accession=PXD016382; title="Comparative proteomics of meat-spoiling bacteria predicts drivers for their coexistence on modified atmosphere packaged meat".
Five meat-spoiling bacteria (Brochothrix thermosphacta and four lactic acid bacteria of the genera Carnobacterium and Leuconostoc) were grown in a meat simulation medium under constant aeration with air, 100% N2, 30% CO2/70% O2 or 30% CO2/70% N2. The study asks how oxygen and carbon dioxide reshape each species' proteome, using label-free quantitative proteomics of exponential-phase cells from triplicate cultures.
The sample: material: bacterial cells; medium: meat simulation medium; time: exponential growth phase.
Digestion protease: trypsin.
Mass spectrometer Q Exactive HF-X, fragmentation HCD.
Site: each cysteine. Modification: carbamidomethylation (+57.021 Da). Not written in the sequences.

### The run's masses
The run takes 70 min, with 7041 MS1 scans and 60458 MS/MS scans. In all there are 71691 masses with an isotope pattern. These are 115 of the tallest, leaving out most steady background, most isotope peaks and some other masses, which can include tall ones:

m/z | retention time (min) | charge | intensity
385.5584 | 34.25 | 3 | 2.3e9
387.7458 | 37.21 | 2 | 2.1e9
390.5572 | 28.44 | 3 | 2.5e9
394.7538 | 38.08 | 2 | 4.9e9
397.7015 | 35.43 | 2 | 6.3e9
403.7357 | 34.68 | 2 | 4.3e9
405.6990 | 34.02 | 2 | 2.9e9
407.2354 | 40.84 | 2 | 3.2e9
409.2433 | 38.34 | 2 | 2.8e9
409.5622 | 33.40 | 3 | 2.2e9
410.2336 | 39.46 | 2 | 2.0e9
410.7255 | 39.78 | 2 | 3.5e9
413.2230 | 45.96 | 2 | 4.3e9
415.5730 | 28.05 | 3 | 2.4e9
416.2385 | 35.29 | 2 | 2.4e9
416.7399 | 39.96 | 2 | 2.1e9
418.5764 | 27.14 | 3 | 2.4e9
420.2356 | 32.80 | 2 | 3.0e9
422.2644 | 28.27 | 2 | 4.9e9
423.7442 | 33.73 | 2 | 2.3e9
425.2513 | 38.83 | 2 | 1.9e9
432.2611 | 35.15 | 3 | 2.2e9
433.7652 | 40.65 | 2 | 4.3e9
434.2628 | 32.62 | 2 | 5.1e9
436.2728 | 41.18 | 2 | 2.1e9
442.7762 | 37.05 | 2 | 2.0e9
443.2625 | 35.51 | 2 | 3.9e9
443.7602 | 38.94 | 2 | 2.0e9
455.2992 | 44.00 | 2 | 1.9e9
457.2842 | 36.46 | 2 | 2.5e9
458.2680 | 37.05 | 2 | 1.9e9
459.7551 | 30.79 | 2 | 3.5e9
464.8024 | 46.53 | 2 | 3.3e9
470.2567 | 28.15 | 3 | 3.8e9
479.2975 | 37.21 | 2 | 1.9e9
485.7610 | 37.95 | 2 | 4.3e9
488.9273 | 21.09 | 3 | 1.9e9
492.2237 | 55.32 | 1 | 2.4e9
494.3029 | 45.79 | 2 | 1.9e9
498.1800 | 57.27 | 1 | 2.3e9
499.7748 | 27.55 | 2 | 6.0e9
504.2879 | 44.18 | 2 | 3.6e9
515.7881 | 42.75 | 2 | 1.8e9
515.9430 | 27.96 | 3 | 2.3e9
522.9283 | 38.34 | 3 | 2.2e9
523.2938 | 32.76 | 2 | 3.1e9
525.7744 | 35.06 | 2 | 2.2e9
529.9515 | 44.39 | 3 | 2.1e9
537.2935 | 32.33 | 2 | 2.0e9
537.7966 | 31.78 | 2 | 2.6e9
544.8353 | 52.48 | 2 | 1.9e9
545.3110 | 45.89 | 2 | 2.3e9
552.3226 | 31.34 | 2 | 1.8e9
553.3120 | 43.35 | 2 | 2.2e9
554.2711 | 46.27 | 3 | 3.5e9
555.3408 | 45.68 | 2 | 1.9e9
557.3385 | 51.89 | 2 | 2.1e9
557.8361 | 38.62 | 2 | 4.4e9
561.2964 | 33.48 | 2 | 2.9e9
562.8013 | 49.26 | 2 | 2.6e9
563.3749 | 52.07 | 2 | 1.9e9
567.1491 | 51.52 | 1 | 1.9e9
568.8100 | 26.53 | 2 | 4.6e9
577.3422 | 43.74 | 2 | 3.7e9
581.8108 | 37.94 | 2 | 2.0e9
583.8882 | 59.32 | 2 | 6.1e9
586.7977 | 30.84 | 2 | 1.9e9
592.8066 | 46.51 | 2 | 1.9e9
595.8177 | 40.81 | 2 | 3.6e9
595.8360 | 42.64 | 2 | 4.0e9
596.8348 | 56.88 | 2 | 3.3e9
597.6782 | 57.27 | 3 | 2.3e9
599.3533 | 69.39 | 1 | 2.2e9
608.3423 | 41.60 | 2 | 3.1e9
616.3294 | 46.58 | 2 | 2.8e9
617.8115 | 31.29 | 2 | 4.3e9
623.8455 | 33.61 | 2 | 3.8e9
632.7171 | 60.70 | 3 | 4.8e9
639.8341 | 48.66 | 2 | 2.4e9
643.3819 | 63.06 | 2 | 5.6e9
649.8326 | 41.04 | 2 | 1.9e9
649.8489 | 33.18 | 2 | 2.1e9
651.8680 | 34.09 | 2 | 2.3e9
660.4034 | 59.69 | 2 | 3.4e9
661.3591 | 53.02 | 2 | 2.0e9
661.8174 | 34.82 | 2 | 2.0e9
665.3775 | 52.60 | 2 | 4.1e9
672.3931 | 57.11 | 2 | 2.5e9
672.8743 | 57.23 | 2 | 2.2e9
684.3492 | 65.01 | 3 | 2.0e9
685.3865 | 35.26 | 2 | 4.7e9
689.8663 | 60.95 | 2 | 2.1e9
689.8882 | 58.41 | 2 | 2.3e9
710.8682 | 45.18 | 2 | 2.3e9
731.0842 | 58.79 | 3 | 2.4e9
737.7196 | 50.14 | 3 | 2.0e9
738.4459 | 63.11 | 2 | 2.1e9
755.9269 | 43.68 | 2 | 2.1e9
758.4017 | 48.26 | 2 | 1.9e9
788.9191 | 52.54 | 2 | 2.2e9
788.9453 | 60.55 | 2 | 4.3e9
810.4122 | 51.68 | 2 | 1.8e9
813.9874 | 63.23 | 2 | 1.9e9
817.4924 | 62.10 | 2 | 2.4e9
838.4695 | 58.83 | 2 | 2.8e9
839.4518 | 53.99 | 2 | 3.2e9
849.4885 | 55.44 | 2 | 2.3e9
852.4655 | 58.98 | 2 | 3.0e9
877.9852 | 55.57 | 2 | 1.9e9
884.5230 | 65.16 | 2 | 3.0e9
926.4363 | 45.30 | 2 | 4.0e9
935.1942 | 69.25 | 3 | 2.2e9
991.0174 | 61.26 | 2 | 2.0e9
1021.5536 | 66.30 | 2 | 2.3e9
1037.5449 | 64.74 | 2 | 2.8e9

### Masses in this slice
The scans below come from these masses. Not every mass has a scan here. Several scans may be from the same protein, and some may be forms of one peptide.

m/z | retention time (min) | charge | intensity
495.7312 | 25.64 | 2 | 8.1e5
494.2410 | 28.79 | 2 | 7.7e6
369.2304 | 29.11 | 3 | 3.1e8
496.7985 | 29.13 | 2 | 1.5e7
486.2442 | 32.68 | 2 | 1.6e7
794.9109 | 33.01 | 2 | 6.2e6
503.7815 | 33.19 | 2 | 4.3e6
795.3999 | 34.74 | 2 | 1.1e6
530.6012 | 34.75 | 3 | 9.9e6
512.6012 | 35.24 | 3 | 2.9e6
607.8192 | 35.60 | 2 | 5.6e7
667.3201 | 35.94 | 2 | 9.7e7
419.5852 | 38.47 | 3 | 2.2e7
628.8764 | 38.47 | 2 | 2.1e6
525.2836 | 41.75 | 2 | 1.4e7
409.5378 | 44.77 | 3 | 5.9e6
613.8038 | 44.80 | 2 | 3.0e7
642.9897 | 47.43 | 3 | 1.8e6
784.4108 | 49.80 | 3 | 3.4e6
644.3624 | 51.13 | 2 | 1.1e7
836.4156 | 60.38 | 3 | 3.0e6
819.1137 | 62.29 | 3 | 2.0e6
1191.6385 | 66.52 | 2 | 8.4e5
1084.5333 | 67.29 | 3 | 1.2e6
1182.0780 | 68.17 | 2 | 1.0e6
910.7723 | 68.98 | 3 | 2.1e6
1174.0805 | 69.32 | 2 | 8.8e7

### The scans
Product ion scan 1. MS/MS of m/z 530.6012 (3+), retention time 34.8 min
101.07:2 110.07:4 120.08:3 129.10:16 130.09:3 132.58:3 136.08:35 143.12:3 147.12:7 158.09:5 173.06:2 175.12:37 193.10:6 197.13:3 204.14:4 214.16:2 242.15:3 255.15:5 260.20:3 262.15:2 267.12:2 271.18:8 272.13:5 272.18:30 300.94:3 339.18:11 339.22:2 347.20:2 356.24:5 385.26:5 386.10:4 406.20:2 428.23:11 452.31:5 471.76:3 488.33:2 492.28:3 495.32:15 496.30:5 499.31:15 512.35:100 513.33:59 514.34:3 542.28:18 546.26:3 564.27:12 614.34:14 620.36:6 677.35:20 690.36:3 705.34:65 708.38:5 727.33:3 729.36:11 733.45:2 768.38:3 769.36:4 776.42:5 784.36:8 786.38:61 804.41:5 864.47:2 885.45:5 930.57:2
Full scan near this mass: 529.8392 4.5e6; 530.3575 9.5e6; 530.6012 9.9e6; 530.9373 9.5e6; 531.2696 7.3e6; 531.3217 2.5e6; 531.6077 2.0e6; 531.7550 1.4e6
Annotated peaks: 120.08 (b(2)-NH3²⁺), 136.08 (Imm-Y), 158.09 (y(1)-NH3), 173.06 (int(GN[Deamidated])), 175.12 (y(1)), 255.15 (y(2)-NH3), 272.13 (int(VGD)), 272.18 (y(2)), 385.26 (y(3)), 428.23 (b(4)), 499.31 (y(4)), 542.28 (b(6)), 614.34 (y(5)), 677.35 (a(7)), 705.34 (b(7)), 729.36 (y(6)), 768.38 (y(7)-H2O), 769.36 (y(7)-NH3), 776.42 (a(8)), 786.38 (y(7)), 804.41 (b(8)), 885.45 (y(8))
First choice: VRGN[Deamidated]GGYVGDDNIPR
Match confidence: 95%

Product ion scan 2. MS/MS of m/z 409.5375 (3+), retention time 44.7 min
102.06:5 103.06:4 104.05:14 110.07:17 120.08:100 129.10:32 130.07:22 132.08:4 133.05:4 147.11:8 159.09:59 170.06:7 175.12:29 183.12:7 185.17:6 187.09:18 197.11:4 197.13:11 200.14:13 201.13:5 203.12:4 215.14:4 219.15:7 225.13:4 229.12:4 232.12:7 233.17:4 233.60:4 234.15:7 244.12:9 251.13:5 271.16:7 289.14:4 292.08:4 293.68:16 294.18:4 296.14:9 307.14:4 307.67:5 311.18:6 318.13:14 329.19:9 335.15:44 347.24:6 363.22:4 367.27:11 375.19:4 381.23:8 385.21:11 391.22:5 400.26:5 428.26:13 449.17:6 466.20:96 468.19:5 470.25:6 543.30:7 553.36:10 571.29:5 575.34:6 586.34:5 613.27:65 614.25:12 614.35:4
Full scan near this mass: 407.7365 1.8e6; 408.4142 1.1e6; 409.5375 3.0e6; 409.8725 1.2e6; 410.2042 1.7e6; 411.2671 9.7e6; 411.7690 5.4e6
Annotated peaks: 102.06 (Imm-E), 104.05 (Imm-M), 120.08 (Imm-F), 133.05 (Imm-C(cam)), 159.09 (Imm-W), 175.12 (y(1)), 183.12 (b(2)-NH3), 200.14 (b(2)), 201.13 (int(EV-CO)), 229.12 (int(EV)), 233.60 (y(3)²⁺), 292.08 (int(MC)), 307.14 (y(4)²⁺), 307.67 (b(5)²⁺), 311.18 (b(3)-H2O), 318.13 (y(2)-NH3), 329.19 (b(3)), 335.15 (y(2)), 400.26 (a(4)), 428.26 (b(4)), 449.17 (y(3)-NH3), 466.20 (y(3)), 543.30 (int(KEVW)), 613.27 (y(4))
First choice: AKEVWFMCR
Match confidence: 99%

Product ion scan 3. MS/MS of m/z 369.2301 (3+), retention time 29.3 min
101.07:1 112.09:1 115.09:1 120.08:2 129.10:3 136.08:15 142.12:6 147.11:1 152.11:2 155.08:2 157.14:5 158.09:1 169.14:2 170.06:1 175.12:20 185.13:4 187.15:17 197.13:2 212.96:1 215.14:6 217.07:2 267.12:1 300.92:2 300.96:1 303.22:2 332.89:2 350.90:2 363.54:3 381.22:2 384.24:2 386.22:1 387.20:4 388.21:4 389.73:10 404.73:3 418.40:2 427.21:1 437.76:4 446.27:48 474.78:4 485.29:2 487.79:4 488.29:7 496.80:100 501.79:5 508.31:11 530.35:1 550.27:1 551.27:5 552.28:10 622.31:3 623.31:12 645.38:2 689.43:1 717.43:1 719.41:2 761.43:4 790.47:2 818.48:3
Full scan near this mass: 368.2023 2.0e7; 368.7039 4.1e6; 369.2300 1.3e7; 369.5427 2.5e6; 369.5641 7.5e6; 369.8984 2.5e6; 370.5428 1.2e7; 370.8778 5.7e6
Annotated peaks: 112.09 (Imm-R-NH3), 158.09 (y(1)-NH3), 175.12 (y(1)), 187.15 (a(2)), 197.13 (b(2)-H2O), 215.14 (b(2)), 381.22 (y(6)-NH3²⁺), 384.24 (int(INR)), 389.73 (y(6)²⁺), 437.76 (y(7)-NH3²⁺), 446.27 (y(7)²⁺), 485.29 (int(TINR)), 487.79 (y(8)-H2O²⁺), 488.29 (y(8)-NH3²⁺), 496.80 (y(8)²⁺), 508.31 (y(4)), 761.43 (y(6)-NH3)
First choice: ITINRPHVR
Match confidence: 99%

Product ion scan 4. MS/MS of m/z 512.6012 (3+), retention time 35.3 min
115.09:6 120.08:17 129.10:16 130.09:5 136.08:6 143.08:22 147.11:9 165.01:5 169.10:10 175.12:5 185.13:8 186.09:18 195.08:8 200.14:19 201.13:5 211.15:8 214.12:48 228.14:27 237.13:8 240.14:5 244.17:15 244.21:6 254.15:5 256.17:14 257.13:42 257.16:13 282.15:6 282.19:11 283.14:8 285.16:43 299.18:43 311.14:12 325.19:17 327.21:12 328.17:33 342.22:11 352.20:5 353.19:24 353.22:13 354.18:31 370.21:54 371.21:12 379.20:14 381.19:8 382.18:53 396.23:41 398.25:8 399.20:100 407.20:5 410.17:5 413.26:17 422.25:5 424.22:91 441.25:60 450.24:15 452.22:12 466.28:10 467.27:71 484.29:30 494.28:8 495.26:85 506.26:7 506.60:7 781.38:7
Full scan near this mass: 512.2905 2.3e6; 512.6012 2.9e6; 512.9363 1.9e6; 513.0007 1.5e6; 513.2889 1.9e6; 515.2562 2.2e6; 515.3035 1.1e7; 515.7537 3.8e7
Annotated peaks: 120.08 (Imm-F), 130.09 (y(1)-NH3), 147.11 (y(1)), 240.14 (b(2)-H2O), 244.17 (y(2)), 396.23 (b(3)-H2O), 506.26 (prec-H2O³⁺), 506.60 (prec-H2O³⁺ iso1), 781.38 (y(6))
First choice: EKREPNFDQFPK selected as M+1
Match confidence: 25%

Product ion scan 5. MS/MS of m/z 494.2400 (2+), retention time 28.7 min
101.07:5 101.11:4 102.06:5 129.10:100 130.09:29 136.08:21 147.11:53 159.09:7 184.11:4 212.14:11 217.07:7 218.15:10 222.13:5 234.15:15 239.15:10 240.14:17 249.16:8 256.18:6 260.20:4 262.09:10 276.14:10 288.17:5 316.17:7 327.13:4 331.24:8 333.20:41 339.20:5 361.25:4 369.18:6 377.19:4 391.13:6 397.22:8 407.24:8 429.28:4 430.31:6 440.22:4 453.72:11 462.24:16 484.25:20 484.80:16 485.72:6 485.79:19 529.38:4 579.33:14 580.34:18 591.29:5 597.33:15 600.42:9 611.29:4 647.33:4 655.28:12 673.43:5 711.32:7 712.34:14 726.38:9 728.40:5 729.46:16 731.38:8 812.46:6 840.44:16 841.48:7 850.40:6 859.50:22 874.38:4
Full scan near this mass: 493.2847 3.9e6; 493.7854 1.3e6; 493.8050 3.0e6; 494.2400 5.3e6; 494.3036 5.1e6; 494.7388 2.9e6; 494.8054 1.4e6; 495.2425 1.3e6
Annotated peaks: 101.11 (Imm-K), 129.10 (y(1)-H2O), 130.09 (y(1)-NH3), 136.08 (Imm-Y), 147.11 (y(1)), 159.09 (Imm-W), 212.14 (b(2)-CH4SO), 276.14 (b(2)), 316.17 (y(2)-NH3), 333.20 (y(2)), 377.19 (b(3)), 591.29 (b(5)-CH4SO), 611.29 (y(4)), 655.28 (b(5)), 712.34 (y(5))
First choice: M[Oxidation]KTYDWK
Match confidence: 98%
Looks chimeric with: M[Oxidation]NELSYSK [z=2] - 234.15 (y(2)), 262.09 (b(2)), 391.13 (b(3)), 397.22 (y(3)), 484.25 (y(4)), 597.33 (y(5)), 726.38 (y(6))

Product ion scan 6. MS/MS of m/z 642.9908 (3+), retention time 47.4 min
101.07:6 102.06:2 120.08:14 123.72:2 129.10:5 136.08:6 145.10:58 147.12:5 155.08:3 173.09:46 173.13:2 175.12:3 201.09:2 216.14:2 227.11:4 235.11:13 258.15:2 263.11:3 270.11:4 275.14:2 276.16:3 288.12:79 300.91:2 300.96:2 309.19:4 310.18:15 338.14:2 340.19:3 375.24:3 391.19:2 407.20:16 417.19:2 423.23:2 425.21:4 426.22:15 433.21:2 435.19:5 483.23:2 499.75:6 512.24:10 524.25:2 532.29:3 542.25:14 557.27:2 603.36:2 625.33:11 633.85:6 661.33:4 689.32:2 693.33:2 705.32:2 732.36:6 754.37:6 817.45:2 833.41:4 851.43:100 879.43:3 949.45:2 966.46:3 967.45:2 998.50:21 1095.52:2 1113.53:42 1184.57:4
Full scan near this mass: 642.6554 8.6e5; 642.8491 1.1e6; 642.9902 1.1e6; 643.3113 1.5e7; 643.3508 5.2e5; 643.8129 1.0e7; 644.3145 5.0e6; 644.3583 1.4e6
Annotated peaks: 102.06 (Imm-E), 120.08 (Imm-F), 136.08 (Imm-Y), 175.12 (y(1)), 433.21 (y(3)), 532.29 (y(4)), 661.33 (y(5)), 689.32 (b(13)-NH3²⁺), 693.33 (b(6)), 732.36 (y(6)), 879.43 (y(7)), 966.46 (y(8))
First choice: ADKNTYPGLSFAEVEER selected as M+1
Match confidence: 85%

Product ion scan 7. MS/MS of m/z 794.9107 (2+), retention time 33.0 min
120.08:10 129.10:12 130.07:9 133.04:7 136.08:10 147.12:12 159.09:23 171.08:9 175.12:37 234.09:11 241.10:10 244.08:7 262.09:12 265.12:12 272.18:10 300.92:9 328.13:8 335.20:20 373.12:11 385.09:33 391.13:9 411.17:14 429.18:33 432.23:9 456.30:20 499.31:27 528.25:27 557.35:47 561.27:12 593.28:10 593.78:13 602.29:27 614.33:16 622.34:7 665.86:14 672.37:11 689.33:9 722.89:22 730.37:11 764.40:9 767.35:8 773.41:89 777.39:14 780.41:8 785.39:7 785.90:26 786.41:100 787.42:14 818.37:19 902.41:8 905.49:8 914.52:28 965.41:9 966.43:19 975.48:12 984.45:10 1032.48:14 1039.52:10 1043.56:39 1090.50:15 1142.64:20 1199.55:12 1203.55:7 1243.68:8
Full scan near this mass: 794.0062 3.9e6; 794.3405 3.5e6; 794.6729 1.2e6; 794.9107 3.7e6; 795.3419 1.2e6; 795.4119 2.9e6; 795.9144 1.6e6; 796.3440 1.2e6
Compared with scan 1, this peptide measures about 0.97 Da lighter. Recurring here: that scan's y(1), y(2), y(4) and y(5).
Annotated peaks: 136.08 (Imm-Y), 175.12 (y(1)), 272.18 (y(2)), 499.31 (y(4)), 593.78 (b(12)-H2O²⁺), 614.33 (y(5)), 785.90 (prec-H2O²⁺), 975.48 (b(10)), 1090.50 (b(11))
First choice: VRGNGGYVGDDNIPR
Match confidence: 50%
Looks chimeric with: CTECGEQNYISTK [z=2] - 147.12 (y(1)), 262.09 (b(2)), 335.20 (y(3)), 391.13 (b(3)), 1039.52 (y(9)), 1199.55 (y(10))

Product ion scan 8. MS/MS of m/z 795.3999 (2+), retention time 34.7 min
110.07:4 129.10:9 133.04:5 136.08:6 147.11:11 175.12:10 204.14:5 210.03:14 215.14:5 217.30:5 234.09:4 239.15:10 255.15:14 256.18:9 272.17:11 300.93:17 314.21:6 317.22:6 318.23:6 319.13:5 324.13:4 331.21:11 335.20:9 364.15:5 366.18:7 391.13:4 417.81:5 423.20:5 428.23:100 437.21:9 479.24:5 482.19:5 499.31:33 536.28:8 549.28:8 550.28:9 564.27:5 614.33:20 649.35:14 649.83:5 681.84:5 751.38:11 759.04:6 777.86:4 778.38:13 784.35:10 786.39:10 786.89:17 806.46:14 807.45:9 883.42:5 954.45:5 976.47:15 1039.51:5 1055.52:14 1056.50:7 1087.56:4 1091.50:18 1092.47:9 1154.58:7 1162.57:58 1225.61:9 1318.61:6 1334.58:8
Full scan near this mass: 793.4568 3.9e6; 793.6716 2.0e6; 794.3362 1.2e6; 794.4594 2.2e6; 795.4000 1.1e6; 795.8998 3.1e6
Same neutral mass as scan 1, in a different charge state and at about the same time. Shared peaks include scan 1's b(4), y(1), y(2), y(4), y(5) and y(7).
Annotated peaks: 136.08 (Imm-Y), 175.12 (y(1)), 239.15 (b(2)-NH3), 255.15 (y(2)-NH3), 256.18 (b(2)), 272.17 (y(2)), 428.23 (b(4)), 499.31 (y(4)), 614.33 (y(5)), 786.39 (y(7)), 786.89 (prec-NH3²⁺), 976.47 (b(10)), 1091.50 (b(11)), 1162.57 (y(11)), 1318.61 (b(13))
First choice: VRGN[Deamidated]GGYVGDDNIPR
Match confidence: 99%

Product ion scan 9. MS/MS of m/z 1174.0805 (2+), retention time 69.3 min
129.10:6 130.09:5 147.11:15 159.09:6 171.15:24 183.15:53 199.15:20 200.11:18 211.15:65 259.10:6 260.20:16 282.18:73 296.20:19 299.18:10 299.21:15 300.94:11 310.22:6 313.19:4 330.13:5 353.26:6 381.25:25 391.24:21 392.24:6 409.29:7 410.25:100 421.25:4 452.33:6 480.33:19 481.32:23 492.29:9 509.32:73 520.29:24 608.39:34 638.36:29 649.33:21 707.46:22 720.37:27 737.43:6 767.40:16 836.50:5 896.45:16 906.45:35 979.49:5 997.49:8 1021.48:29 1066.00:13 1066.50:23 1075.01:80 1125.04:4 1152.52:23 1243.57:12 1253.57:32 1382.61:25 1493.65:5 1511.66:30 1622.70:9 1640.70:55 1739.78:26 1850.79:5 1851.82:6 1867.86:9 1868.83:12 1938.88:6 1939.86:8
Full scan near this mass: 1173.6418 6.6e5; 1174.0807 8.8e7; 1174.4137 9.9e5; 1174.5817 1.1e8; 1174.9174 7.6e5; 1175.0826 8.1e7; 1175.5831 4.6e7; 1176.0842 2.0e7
Annotated peaks: 129.10 (y(1)-H2O), 130.09 (y(1)-NH3), 147.11 (y(1)), 159.09 (Imm-W), 171.15 (a(2)), 183.15 (int(PL-CO)), 199.15 (b(2)), 200.11 (int(AQ)), 211.15 (int(PL)), 259.10 (int(EE)), 260.20 (y(2)), 282.18 (int(PLA)), 296.20 (b(3)), 299.18 (int(AQV)), 310.22 (int(VPL)), 313.19 (int(LAQ)), 330.13 (int(AEE)), 381.25 (int(VPLA)), 391.24 (y(3)), 409.29 (b(4)), 410.25 (int(PLAQ)), 452.33 (a(5)), 480.33 (b(5)), 509.32 (int(PLAQV)), 520.29 (y(4)), 608.39 (b(6)), 638.36 (int(PLAQVE)), 649.33 (y(5)), 707.46 (b(7)), 720.37 (y(6)), 836.50 (b(8)), 906.45 (y(7)), 1021.48 (y(8)), 1066.00 (y(18)-H2O²⁺), 1066.50 (y(18)-NH3²⁺), 1075.01 (y(18)²⁺), 1152.52 (y(9)), 1253.57 (y(10)), 1382.61 (y(11)), 1493.65 (y(12)-H2O), 1511.66 (y(12)), 1622.70 (y(13)-H2O), 1640.70 (y(13)), 1739.78 (y(14)), 1938.88 (y(16))
First choice: VVPLAQVEEETMDWAEEMLK
Match confidence: 99%

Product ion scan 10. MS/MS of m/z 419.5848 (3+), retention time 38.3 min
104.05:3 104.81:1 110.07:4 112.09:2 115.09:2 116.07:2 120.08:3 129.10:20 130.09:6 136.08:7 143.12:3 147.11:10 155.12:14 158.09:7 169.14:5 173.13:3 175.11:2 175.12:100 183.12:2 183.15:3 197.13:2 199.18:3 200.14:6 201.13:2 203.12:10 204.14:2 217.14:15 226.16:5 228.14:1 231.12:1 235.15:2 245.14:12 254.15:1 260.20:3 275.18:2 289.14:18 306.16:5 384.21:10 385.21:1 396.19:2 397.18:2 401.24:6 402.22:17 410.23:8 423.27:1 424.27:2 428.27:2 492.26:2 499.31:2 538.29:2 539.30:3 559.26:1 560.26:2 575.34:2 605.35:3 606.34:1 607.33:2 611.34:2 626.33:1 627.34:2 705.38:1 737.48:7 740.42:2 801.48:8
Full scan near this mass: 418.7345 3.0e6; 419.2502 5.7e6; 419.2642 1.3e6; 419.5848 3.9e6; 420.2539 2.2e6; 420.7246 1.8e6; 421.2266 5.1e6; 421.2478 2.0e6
Annotated peaks: 104.05 (Imm-M), 112.09 (Imm-R-NH3), 158.09 (y(1)-NH3), 175.12 (y(1)), 203.12 (a(2)), 231.12 (b(2)), 401.24 (y(7)²⁺), 492.26 (y(4)), 605.35 (y(5)), 737.48 (y(7)-CH4SO), 801.48 (y(7))
First choice: VMPKPVIAM[Oxidation]VR
Match confidence: 98%

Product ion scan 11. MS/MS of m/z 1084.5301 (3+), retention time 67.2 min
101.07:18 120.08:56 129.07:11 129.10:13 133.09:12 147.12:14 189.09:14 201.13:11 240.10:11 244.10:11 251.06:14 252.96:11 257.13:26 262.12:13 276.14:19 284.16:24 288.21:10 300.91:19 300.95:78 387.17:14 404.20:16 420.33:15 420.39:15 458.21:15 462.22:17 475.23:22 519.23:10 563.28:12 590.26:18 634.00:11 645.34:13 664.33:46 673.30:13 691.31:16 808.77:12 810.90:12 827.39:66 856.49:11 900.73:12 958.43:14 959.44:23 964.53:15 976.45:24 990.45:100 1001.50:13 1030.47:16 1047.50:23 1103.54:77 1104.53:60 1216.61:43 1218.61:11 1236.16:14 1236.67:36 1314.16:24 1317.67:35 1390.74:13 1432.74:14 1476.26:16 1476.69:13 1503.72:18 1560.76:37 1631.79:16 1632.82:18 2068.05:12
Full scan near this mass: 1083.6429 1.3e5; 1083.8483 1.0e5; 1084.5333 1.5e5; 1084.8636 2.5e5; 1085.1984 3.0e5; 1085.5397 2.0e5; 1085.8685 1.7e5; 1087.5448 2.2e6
Annotated peaks: 101.07 (Imm-Q), 120.08 (Imm-F), 129.07 (int(AG)), 129.10 (y(1)-H2O), 147.12 (y(1)), 201.13 (y(2)-NH3), 257.13 (int(QQ)), 262.12 (int(FN)), 276.14 (int(QF)), 387.17 (b(4)-NH3), 404.20 (b(4)), 458.21 (b(5)-NH3), 462.22 (y(4)), 475.23 (b(5)), 563.28 (y(5)), 590.26 (b(6)), 664.33 (y(6)), 673.30 (b(7)-H2O), 691.31 (b(7)), 827.39 (y(7)), 958.43 (b(10)-H2O), 959.44 (b(10)-NH3), 976.45 (b(10)), 990.45 (y(8)), 1030.47 (b(11)-NH3), 1047.50 (b(11)), 1103.54 (y(9)), 1104.53 (b(12)), 1216.61 (y(10)), 1317.67 (y(11)), 1503.72 (y(13)), 1560.76 (y(14)), 1631.79 (y(15))
First choice: AAFNADTDGLAGLQQFAGDATLLYYTTDEAK
Match confidence: 98%

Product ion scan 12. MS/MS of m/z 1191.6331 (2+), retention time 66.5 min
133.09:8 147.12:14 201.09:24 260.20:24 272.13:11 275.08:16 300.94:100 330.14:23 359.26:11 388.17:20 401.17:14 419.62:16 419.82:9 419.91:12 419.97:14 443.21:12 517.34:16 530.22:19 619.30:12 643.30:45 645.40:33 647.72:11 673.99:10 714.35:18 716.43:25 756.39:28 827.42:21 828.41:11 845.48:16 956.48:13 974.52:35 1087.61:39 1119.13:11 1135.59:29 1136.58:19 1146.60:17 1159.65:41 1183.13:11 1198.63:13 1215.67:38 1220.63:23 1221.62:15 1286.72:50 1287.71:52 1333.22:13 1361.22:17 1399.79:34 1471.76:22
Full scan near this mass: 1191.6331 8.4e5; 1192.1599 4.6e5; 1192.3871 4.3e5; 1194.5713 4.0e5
Annotated peaks: no assignments
First choice: unassigned

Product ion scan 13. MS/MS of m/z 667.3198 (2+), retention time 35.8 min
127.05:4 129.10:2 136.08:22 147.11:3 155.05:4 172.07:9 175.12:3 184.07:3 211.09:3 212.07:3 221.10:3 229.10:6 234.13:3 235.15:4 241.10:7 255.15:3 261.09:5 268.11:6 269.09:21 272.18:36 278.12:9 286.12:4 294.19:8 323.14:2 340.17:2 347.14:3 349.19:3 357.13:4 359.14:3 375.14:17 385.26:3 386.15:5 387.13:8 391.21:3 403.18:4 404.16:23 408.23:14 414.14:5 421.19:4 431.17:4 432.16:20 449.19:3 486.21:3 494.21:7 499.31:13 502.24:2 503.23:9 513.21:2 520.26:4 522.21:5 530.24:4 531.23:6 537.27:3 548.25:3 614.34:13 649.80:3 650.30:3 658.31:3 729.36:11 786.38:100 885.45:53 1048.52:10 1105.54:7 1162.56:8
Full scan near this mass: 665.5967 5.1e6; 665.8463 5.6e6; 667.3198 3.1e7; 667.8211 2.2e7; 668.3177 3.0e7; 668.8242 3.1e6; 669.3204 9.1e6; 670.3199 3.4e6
Compared with scan 1, the neutral mass is about 256.16 Da lighter. Recurring here: that scan's y(1), y(2), y(3), y(4), y(5), y(6), y(7) and y(8). Shifted by that mass: that scan's b(4) to 172.07 (b(2) here), b(6) to 286.12 (b(4) here), b(7) to 449.19 (b(5) here), b(8) to 548.25 (b(6) here).
Annotated peaks: 136.08 (Imm-Y), 155.05 (b(2)-NH3), 172.07 (b(2)), 175.12 (y(1)), 211.09 (b(3)-H2O), 212.07 (b(3)-NH3), 221.10 (int(GY)), 229.10 (b(3)), 255.15 (y(2)-NH3), 268.11 (b(4)-H2O), 269.09 (b(4)-NH3), 272.18 (y(2)), 278.12 (int(GGY)), 286.12 (b(4)), 385.26 (y(3)), 421.19 (a(5)), 431.17 (b(5)-H2O), 432.16 (b(5)-NH3), 449.19 (b(5)), 499.31 (y(4)), 520.26 (a(6)), 530.24 (b(6)-H2O), 531.23 (b(6)-NH3), 548.25 (b(6)), 614.34 (y(5)), 658.31 (prec-H2O²⁺), 729.36 (y(6)), 786.38 (y(7)), 885.45 (y(8)), 1048.52 (y(9)), 1105.54 (y(10)), 1162.56 (y(11))
First choice: GNGGYVGDDNIPR
Match confidence: 98%

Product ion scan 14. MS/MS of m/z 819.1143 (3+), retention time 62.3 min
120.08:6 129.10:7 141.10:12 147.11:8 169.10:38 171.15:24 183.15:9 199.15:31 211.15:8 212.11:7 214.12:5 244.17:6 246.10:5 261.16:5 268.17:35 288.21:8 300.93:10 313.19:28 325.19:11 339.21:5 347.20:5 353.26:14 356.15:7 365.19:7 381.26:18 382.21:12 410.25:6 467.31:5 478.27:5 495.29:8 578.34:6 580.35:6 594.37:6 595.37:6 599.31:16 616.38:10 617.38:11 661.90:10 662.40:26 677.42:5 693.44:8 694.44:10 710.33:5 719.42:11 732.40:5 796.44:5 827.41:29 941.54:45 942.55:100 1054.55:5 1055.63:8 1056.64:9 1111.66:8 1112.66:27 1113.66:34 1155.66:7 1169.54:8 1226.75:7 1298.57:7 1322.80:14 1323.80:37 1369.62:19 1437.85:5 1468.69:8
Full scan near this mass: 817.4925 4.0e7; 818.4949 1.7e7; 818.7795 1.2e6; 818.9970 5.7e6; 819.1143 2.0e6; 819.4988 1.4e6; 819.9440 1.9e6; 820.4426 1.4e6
Annotated peaks: 120.08 (Imm-F), 129.10 (y(1)-H2O), 147.11 (y(1)), 244.17 (y(2)), 578.34 (b(10)²⁺), 599.31 (y(5)), 827.41 (y(7)), 1155.66 (b(10))
First choice: KPVVFLLDNEIMNLPMPEEPK selected as M+2
Match confidence: 70%

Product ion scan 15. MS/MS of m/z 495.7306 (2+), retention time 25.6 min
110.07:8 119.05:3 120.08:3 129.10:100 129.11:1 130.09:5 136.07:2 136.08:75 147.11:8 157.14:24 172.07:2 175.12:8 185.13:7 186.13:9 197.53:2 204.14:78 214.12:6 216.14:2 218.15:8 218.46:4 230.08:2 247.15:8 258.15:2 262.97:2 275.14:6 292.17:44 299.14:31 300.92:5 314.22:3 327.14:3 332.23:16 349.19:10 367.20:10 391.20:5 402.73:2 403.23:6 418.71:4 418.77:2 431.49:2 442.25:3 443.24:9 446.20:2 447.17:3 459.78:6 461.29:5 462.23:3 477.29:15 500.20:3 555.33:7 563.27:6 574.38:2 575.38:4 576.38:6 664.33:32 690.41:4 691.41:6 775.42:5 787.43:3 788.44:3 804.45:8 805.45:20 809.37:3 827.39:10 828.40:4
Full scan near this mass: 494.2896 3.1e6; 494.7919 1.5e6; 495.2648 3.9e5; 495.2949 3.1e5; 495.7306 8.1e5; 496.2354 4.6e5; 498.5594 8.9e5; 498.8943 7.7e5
Compared with scan 11, the neutral mass is about 2261.12 Da lighter. The peaks in common include scan 11's y(1), y(4), y(5), y(6) and y(7).
Annotated peaks: 129.10 (y(1)-H2O), 130.09 (y(1)-NH3), 136.08 (Imm-Y), 147.11 (y(1)), 218.15 (y(2)), 299.14 (a(2)), 327.14 (b(2)), 447.17 (int(TTDE)), 462.23 (y(4)), 563.27 (y(5)), 664.33 (y(6)), 809.37 (y(7)-H2O), 827.39 (y(7))
First choice: YYTTDEAK
Match confidence: 95%

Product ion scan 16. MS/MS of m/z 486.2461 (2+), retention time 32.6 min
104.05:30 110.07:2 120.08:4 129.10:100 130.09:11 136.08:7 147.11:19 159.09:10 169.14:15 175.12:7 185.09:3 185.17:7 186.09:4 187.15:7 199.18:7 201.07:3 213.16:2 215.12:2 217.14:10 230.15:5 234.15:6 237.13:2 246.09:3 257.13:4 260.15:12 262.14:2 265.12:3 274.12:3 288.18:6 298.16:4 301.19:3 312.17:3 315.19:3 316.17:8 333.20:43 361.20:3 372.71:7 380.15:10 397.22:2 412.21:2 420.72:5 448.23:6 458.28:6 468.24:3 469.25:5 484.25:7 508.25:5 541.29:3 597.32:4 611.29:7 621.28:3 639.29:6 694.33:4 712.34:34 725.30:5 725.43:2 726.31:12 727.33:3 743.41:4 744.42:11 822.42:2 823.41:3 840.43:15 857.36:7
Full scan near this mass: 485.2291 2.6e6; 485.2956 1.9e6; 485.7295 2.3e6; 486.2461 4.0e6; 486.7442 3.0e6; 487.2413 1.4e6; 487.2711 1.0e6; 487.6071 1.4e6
Compared with scan 5, this peptide measures about 15.99 Da lighter. Recurring here: that scan's y(1), y(2), y(4) and y(5). Shifted by that mass: that scan's b(2) to 260.15, b(3) to 361.20, b(5) to 639.29.
Annotated peaks: 104.05 (Imm-M), 129.10 (y(1)-H2O), 130.09 (y(1)-NH3), 136.08 (Imm-Y), 147.11 (y(1)), 159.09 (Imm-W), 230.15 (int(KT)), 237.13 (int(TY-CO)), 260.15 (b(2)), 265.12 (int(TY)), 315.19 (y(2)-H2O), 316.17 (y(2)-NH3), 333.20 (y(2)), 361.20 (b(3)), 380.15 (int(TYD)), 412.21 (y(6)-NH3²⁺), 420.72 (y(6)²⁺), 448.23 (y(3)), 508.25 (int(KTYD)), 611.29 (y(4)), 621.28 (b(5)-H2O), 639.29 (b(5)), 694.33 (y(5)-H2O), 712.34 (y(5)), 822.42 (y(6)-H2O), 823.41 (y(6)-NH3), 840.43 (y(6))
First choice: MKTYDWK
Match confidence: 99%

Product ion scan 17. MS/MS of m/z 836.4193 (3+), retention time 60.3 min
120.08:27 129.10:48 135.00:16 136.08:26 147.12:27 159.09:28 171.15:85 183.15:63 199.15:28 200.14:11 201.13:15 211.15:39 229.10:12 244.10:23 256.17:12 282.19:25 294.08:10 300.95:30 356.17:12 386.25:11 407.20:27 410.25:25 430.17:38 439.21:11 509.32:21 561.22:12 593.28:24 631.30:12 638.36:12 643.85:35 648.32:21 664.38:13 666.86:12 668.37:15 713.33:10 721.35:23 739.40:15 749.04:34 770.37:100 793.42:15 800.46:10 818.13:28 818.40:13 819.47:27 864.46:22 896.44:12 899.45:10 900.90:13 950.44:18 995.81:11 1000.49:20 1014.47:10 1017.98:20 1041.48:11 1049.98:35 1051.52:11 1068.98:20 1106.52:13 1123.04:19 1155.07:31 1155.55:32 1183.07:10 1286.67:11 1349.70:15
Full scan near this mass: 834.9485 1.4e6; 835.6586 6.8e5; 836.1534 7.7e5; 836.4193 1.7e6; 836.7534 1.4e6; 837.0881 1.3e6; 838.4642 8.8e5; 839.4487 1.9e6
Against scan 9, this peptide measures about 160.09 Da heavier. Recurring here: that scan's b(2) and y(1). Shifted by that mass, divided by the ion's charge: scan 9's y(18)²⁺ to 1155.07 (y(19)²⁺ here).
Annotated peaks: 129.10 (y(1)-H2O), 147.12 (y(1)), 159.09 (Imm-W), 171.15 (a(2)), 199.15 (b(2)), 282.19 (int(PLA)), 410.25 (int(PLAQ)), 509.32 (int(PLAQV)), 638.36 (int(PLAQVE)), 664.38 (y(5)), 770.37 (y(19)³⁺), 793.42 (y(6)), 800.46 (y(7)-CH4SO), 819.47 (b(8)-NH3), 864.46 (y(7)), 900.90 (y(14)²⁺), 950.44 (y(15)²⁺), 1014.47 (y(16)²⁺), 1017.98 (y(17)-CH4SO²⁺), 1041.48 (y(17)-NH3²⁺), 1049.98 (y(17)²⁺), 1106.52 (y(18)²⁺), 1155.07 (y(19)²⁺)
First choice: VVPLAQVEEETM[Oxidation]DWAEEM[Oxidation]LKK
Match confidence: 99%

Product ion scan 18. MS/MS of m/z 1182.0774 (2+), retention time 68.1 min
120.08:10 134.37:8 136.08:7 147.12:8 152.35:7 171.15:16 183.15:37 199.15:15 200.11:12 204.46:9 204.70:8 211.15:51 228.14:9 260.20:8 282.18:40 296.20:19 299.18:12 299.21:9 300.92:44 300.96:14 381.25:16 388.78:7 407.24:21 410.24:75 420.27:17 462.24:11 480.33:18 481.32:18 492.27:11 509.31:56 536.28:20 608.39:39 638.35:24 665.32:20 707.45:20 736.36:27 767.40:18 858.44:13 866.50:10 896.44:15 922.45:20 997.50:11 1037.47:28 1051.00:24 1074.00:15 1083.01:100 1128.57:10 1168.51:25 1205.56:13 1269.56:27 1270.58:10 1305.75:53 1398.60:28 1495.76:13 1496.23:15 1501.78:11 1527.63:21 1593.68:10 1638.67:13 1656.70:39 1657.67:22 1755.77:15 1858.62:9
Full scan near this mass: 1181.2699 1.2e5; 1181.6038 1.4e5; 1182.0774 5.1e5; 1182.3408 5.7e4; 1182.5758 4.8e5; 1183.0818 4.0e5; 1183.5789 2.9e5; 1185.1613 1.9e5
Against scan 9, the neutral mass is about 15.99 Da heavier. The peaks in common include scan 9's b(2), b(3), b(5), b(6), b(7), y(1) and y(2). Shifted by that mass: that scan's y(3) to 407.24, y(4) to 536.28, y(5) to 665.32, y(6) to 736.36, y(7) to 922.45.
Annotated peaks: 147.12 (y(1)), 171.15 (a(2)), 183.15 (int(PL-CO)), 199.15 (b(2)), 200.11 (int(AQ)), 211.15 (int(PL)), 228.14 (int(QV)), 260.20 (y(2)), 282.18 (int(PLA)), 296.20 (b(3)), 299.18 (int(AQV)), 381.25 (int(VPLA)), 407.24 (y(3)), 410.24 (int(PLAQ)), 480.33 (b(5)), 509.31 (int(PLAQV)), 536.28 (y(4)), 608.39 (b(6)), 638.35 (int(PLAQVE)), 665.32 (y(5)), 707.45 (b(7)), 736.36 (y(6)), 922.45 (y(7)), 1037.47 (y(8)), 1051.00 (y(18)-CH4SO²⁺), 1074.00 (y(18)-H2O²⁺), 1083.01 (y(18)²⁺), 1168.51 (y(9)), 1205.56 (y(10)-CH4SO), 1269.56 (y(10)), 1398.60 (y(11)), 1527.63 (y(12)), 1638.67 (y(13)-H2O), 1656.70 (y(13)), 1755.77 (y(14))
First choice: VVPLAQVEEETMDWAEEM[Oxidation]LK
Match confidence: 99%

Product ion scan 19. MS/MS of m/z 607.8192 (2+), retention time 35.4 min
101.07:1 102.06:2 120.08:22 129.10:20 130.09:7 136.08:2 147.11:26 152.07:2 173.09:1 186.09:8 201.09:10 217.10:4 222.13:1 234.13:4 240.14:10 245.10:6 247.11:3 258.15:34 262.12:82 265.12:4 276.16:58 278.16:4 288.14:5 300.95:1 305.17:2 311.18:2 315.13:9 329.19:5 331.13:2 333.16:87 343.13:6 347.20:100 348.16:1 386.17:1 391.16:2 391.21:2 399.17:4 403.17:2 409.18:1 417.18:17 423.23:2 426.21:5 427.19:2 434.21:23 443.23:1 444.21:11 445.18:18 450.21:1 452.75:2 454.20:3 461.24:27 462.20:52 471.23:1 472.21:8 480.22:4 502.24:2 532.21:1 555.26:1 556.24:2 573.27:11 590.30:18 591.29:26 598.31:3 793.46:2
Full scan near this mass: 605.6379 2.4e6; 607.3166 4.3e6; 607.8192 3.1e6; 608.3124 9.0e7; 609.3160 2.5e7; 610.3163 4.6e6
Annotated peaks: 102.06 (a(1)), 120.08 (Imm-F), 130.09 (y(1)-NH3), 136.08 (Imm-Y), 147.11 (y(1)), 258.15 (y(2)-H2O), 265.12 (a(2)), 276.16 (y(2)), 403.17 (b(3)-H2O), 423.23 (y(3)), 532.21 (b(4)-H2O), 598.31 (prec-H2O²⁺), 793.46 (y(6))
First choice: EYQEIKFEK selected as M+1
Match confidence: 95%

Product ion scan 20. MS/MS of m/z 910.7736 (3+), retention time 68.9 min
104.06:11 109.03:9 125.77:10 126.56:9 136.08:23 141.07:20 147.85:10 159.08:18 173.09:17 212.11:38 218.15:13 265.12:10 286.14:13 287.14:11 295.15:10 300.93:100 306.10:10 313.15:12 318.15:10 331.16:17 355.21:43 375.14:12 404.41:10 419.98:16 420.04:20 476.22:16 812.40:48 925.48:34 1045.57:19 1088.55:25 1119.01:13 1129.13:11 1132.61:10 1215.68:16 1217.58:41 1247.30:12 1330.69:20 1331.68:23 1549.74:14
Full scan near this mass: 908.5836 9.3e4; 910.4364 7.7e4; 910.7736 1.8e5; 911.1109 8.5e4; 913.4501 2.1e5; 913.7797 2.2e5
Annotated peaks: no assignments
First choice: unidentified

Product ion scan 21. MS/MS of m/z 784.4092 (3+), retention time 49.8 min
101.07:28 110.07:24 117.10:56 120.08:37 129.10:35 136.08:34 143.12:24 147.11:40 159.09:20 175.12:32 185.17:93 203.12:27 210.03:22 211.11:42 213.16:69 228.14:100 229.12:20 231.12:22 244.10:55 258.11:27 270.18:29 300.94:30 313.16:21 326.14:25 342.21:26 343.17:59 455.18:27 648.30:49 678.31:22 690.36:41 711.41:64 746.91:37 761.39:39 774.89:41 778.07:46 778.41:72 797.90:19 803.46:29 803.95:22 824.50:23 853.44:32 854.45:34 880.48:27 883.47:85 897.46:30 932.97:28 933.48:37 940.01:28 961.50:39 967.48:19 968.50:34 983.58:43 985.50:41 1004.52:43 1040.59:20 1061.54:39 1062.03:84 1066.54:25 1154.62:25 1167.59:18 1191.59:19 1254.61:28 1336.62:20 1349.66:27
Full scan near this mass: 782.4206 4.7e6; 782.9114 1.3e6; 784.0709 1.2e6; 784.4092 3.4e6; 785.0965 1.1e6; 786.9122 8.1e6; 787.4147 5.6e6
Annotated peaks: 101.07 (a(1)), 110.07 (Imm-H), 175.12 (y(1)), 244.10 (b(2)), 326.14 (b(3)-NH3), 342.21 (int(VEI)), 343.17 (b(3)), 455.18 (b(4)-NH3), 690.36 (y(13)²⁺), 746.91 (y(14)²⁺), 778.07 (prec-H2O³⁺), 778.41 (prec-NH3³⁺), 803.46 (y(15)²⁺), 883.47 (y(16)²⁺), 940.01 (y(17)²⁺), 983.58 (y(9)), 1004.52 (y(18)²⁺)
First choice: QDVEICIISGDHPQTVAQIAR selected as M+1
Match confidence: 90%

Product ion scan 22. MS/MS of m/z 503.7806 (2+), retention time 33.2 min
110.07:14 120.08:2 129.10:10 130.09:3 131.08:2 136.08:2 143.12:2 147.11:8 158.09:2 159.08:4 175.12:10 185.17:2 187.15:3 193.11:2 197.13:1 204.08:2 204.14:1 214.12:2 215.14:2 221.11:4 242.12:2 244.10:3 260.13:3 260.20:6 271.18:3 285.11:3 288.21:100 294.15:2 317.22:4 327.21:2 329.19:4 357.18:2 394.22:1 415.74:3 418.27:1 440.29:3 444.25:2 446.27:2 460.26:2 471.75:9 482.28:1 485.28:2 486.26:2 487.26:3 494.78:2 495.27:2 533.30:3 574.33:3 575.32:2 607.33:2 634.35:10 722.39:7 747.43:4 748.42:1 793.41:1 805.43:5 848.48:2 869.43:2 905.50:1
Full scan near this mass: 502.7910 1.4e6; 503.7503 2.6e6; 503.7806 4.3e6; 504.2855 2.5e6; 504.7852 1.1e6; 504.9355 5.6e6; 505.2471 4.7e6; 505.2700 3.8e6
Annotated peaks: 129.10 (y(1)-H2O), 130.09 (y(1)-NH3), 131.08 (a(2)), 147.11 (y(1)), 159.08 (b(2)), 242.12 (b(3)-H2O), 260.13 (b(3)), 260.20 (y(2)), 415.74 (y(8)-H2O²⁺), 444.25 (y(9)-H2O²⁺), 446.27 (y(4)), 494.78 (prec-H2O²⁺), 495.27 (prec-NH3²⁺), 533.30 (y(5)), 634.35 (y(6)), 747.43 (y(7)), 848.48 (y(8)), 905.50 (y(9))
First choice: TGTLTSGELK
Match confidence: 99%

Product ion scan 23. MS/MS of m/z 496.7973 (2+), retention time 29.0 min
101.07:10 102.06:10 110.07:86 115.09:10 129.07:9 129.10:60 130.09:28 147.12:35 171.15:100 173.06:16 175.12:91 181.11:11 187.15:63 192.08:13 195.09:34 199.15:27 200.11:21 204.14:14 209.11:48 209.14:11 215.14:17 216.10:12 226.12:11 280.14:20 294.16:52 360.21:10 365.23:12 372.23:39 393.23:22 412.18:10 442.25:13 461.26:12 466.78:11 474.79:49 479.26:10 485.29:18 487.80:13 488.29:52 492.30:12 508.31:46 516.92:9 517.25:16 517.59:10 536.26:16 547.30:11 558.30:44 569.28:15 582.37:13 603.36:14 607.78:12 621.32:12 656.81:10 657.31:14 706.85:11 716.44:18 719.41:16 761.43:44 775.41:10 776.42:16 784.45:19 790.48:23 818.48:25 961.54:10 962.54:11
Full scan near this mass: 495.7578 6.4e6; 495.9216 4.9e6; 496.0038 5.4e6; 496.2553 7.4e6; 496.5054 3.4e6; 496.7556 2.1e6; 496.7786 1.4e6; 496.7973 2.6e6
Annotated peaks: 110.07 (Imm-H), 175.12 (y(1)), 187.15 (a(2)), 215.14 (b(2)), 360.21 (b(6)²⁺), 485.29 (b(4)), 488.29 (prec-NH3²⁺), 508.31 (y(4)), 719.41 (b(6)), 761.43 (y(6)-NH3), 790.48 (a(7)), 818.48 (b(7))
First choice: TINRPHVR
Match confidence: 90%

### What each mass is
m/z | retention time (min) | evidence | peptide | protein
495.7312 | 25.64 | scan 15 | YYTTDEAK | menB
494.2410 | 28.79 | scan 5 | M[Oxidation]KTYDWK | menB
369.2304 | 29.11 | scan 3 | ITINRPHVR | menB
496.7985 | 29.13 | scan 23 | TINRPHVR | menB
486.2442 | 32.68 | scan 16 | MKTYDWK | menB
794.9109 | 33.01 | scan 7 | VRGNGGYVGDDNIPR (uncertain) | menB, if the peptide is right
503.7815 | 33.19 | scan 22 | TGTLTSGELK | Magnesium-transporting ATPase (A0A1D2LL14)
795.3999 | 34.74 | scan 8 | VRGN[Deamidated]GGYVGDDNIPR | menB
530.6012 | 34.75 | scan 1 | VRGN[Deamidated]GGYVGDDNIPR | menB
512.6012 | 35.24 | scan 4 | EKREPNFDQFPK selected as M+1 (only a guess) | menB, if the peptide is right
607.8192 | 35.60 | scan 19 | EYQEIKFEK selected as M+1 | menB
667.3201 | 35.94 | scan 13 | GNGGYVGDDNIPR | menB
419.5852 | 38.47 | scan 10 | VMPKPVIAM[Oxidation]VR | menB
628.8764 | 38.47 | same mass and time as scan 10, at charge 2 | VMPKPVIAM[Oxidation]VR | menB
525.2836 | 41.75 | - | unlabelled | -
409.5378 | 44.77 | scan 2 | AKEVWFMCR | menB
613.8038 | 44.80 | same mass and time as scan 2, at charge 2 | AKEVWFMCR | menB
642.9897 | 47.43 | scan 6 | ADKNTYPGLSFAEVEER selected as M+1 | Magnesium-transporting ATPase (A0A1D2LL14)
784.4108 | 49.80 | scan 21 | QDVEICIISGDHPQTVAQIAR selected as M+1 | Magnesium-transporting ATPase (A0A1D2LL14)
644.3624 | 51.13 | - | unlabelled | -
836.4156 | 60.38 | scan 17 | VVPLAQVEEETM[Oxidation]DWAEEM[Oxidation]LKK | menB
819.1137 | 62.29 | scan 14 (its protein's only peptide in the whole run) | KPVVFLLDNEIMNLPMPEEPK selected as M+2 (uncertain) | Acetolactate synthase II (A0A1D2LGL8), if the peptide is right (rests on one peptide)
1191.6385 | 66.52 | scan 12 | unlabelled | -
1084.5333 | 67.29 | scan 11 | AAFNADTDGLAGLQQFAGDATLLYYTTDEAK | menB
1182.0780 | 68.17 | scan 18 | VVPLAQVEEETMDWAEEM[Oxidation]LK | menB
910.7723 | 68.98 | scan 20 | unlabelled | -
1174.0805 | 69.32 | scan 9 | VVPLAQVEEETMDWAEEMLK | menB

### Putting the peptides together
- Scans 1, 2, 3, 5, 8, 9, 10, 11, 13, 15, 16, 17, 18, 19 and 23: 12 peptides of 1,4-dihydroxy-2-naphthoyl-CoA synthase (menB, A0A1D2LP08). These scans cover residues 1-7, 11-19, 26-34, 79-93, 105-115, 168-176, 192-212 and 222-252 of its 273 residues. Scans 4 and 7 may belong here too.
- Scans 6, 21 and 22: 3 peptides of Magnesium-transporting ATPase (CNY62_00065, A0A1D2LL14). These scans cover residues 2-18, 301-310 and 457-477 of its 777 residues.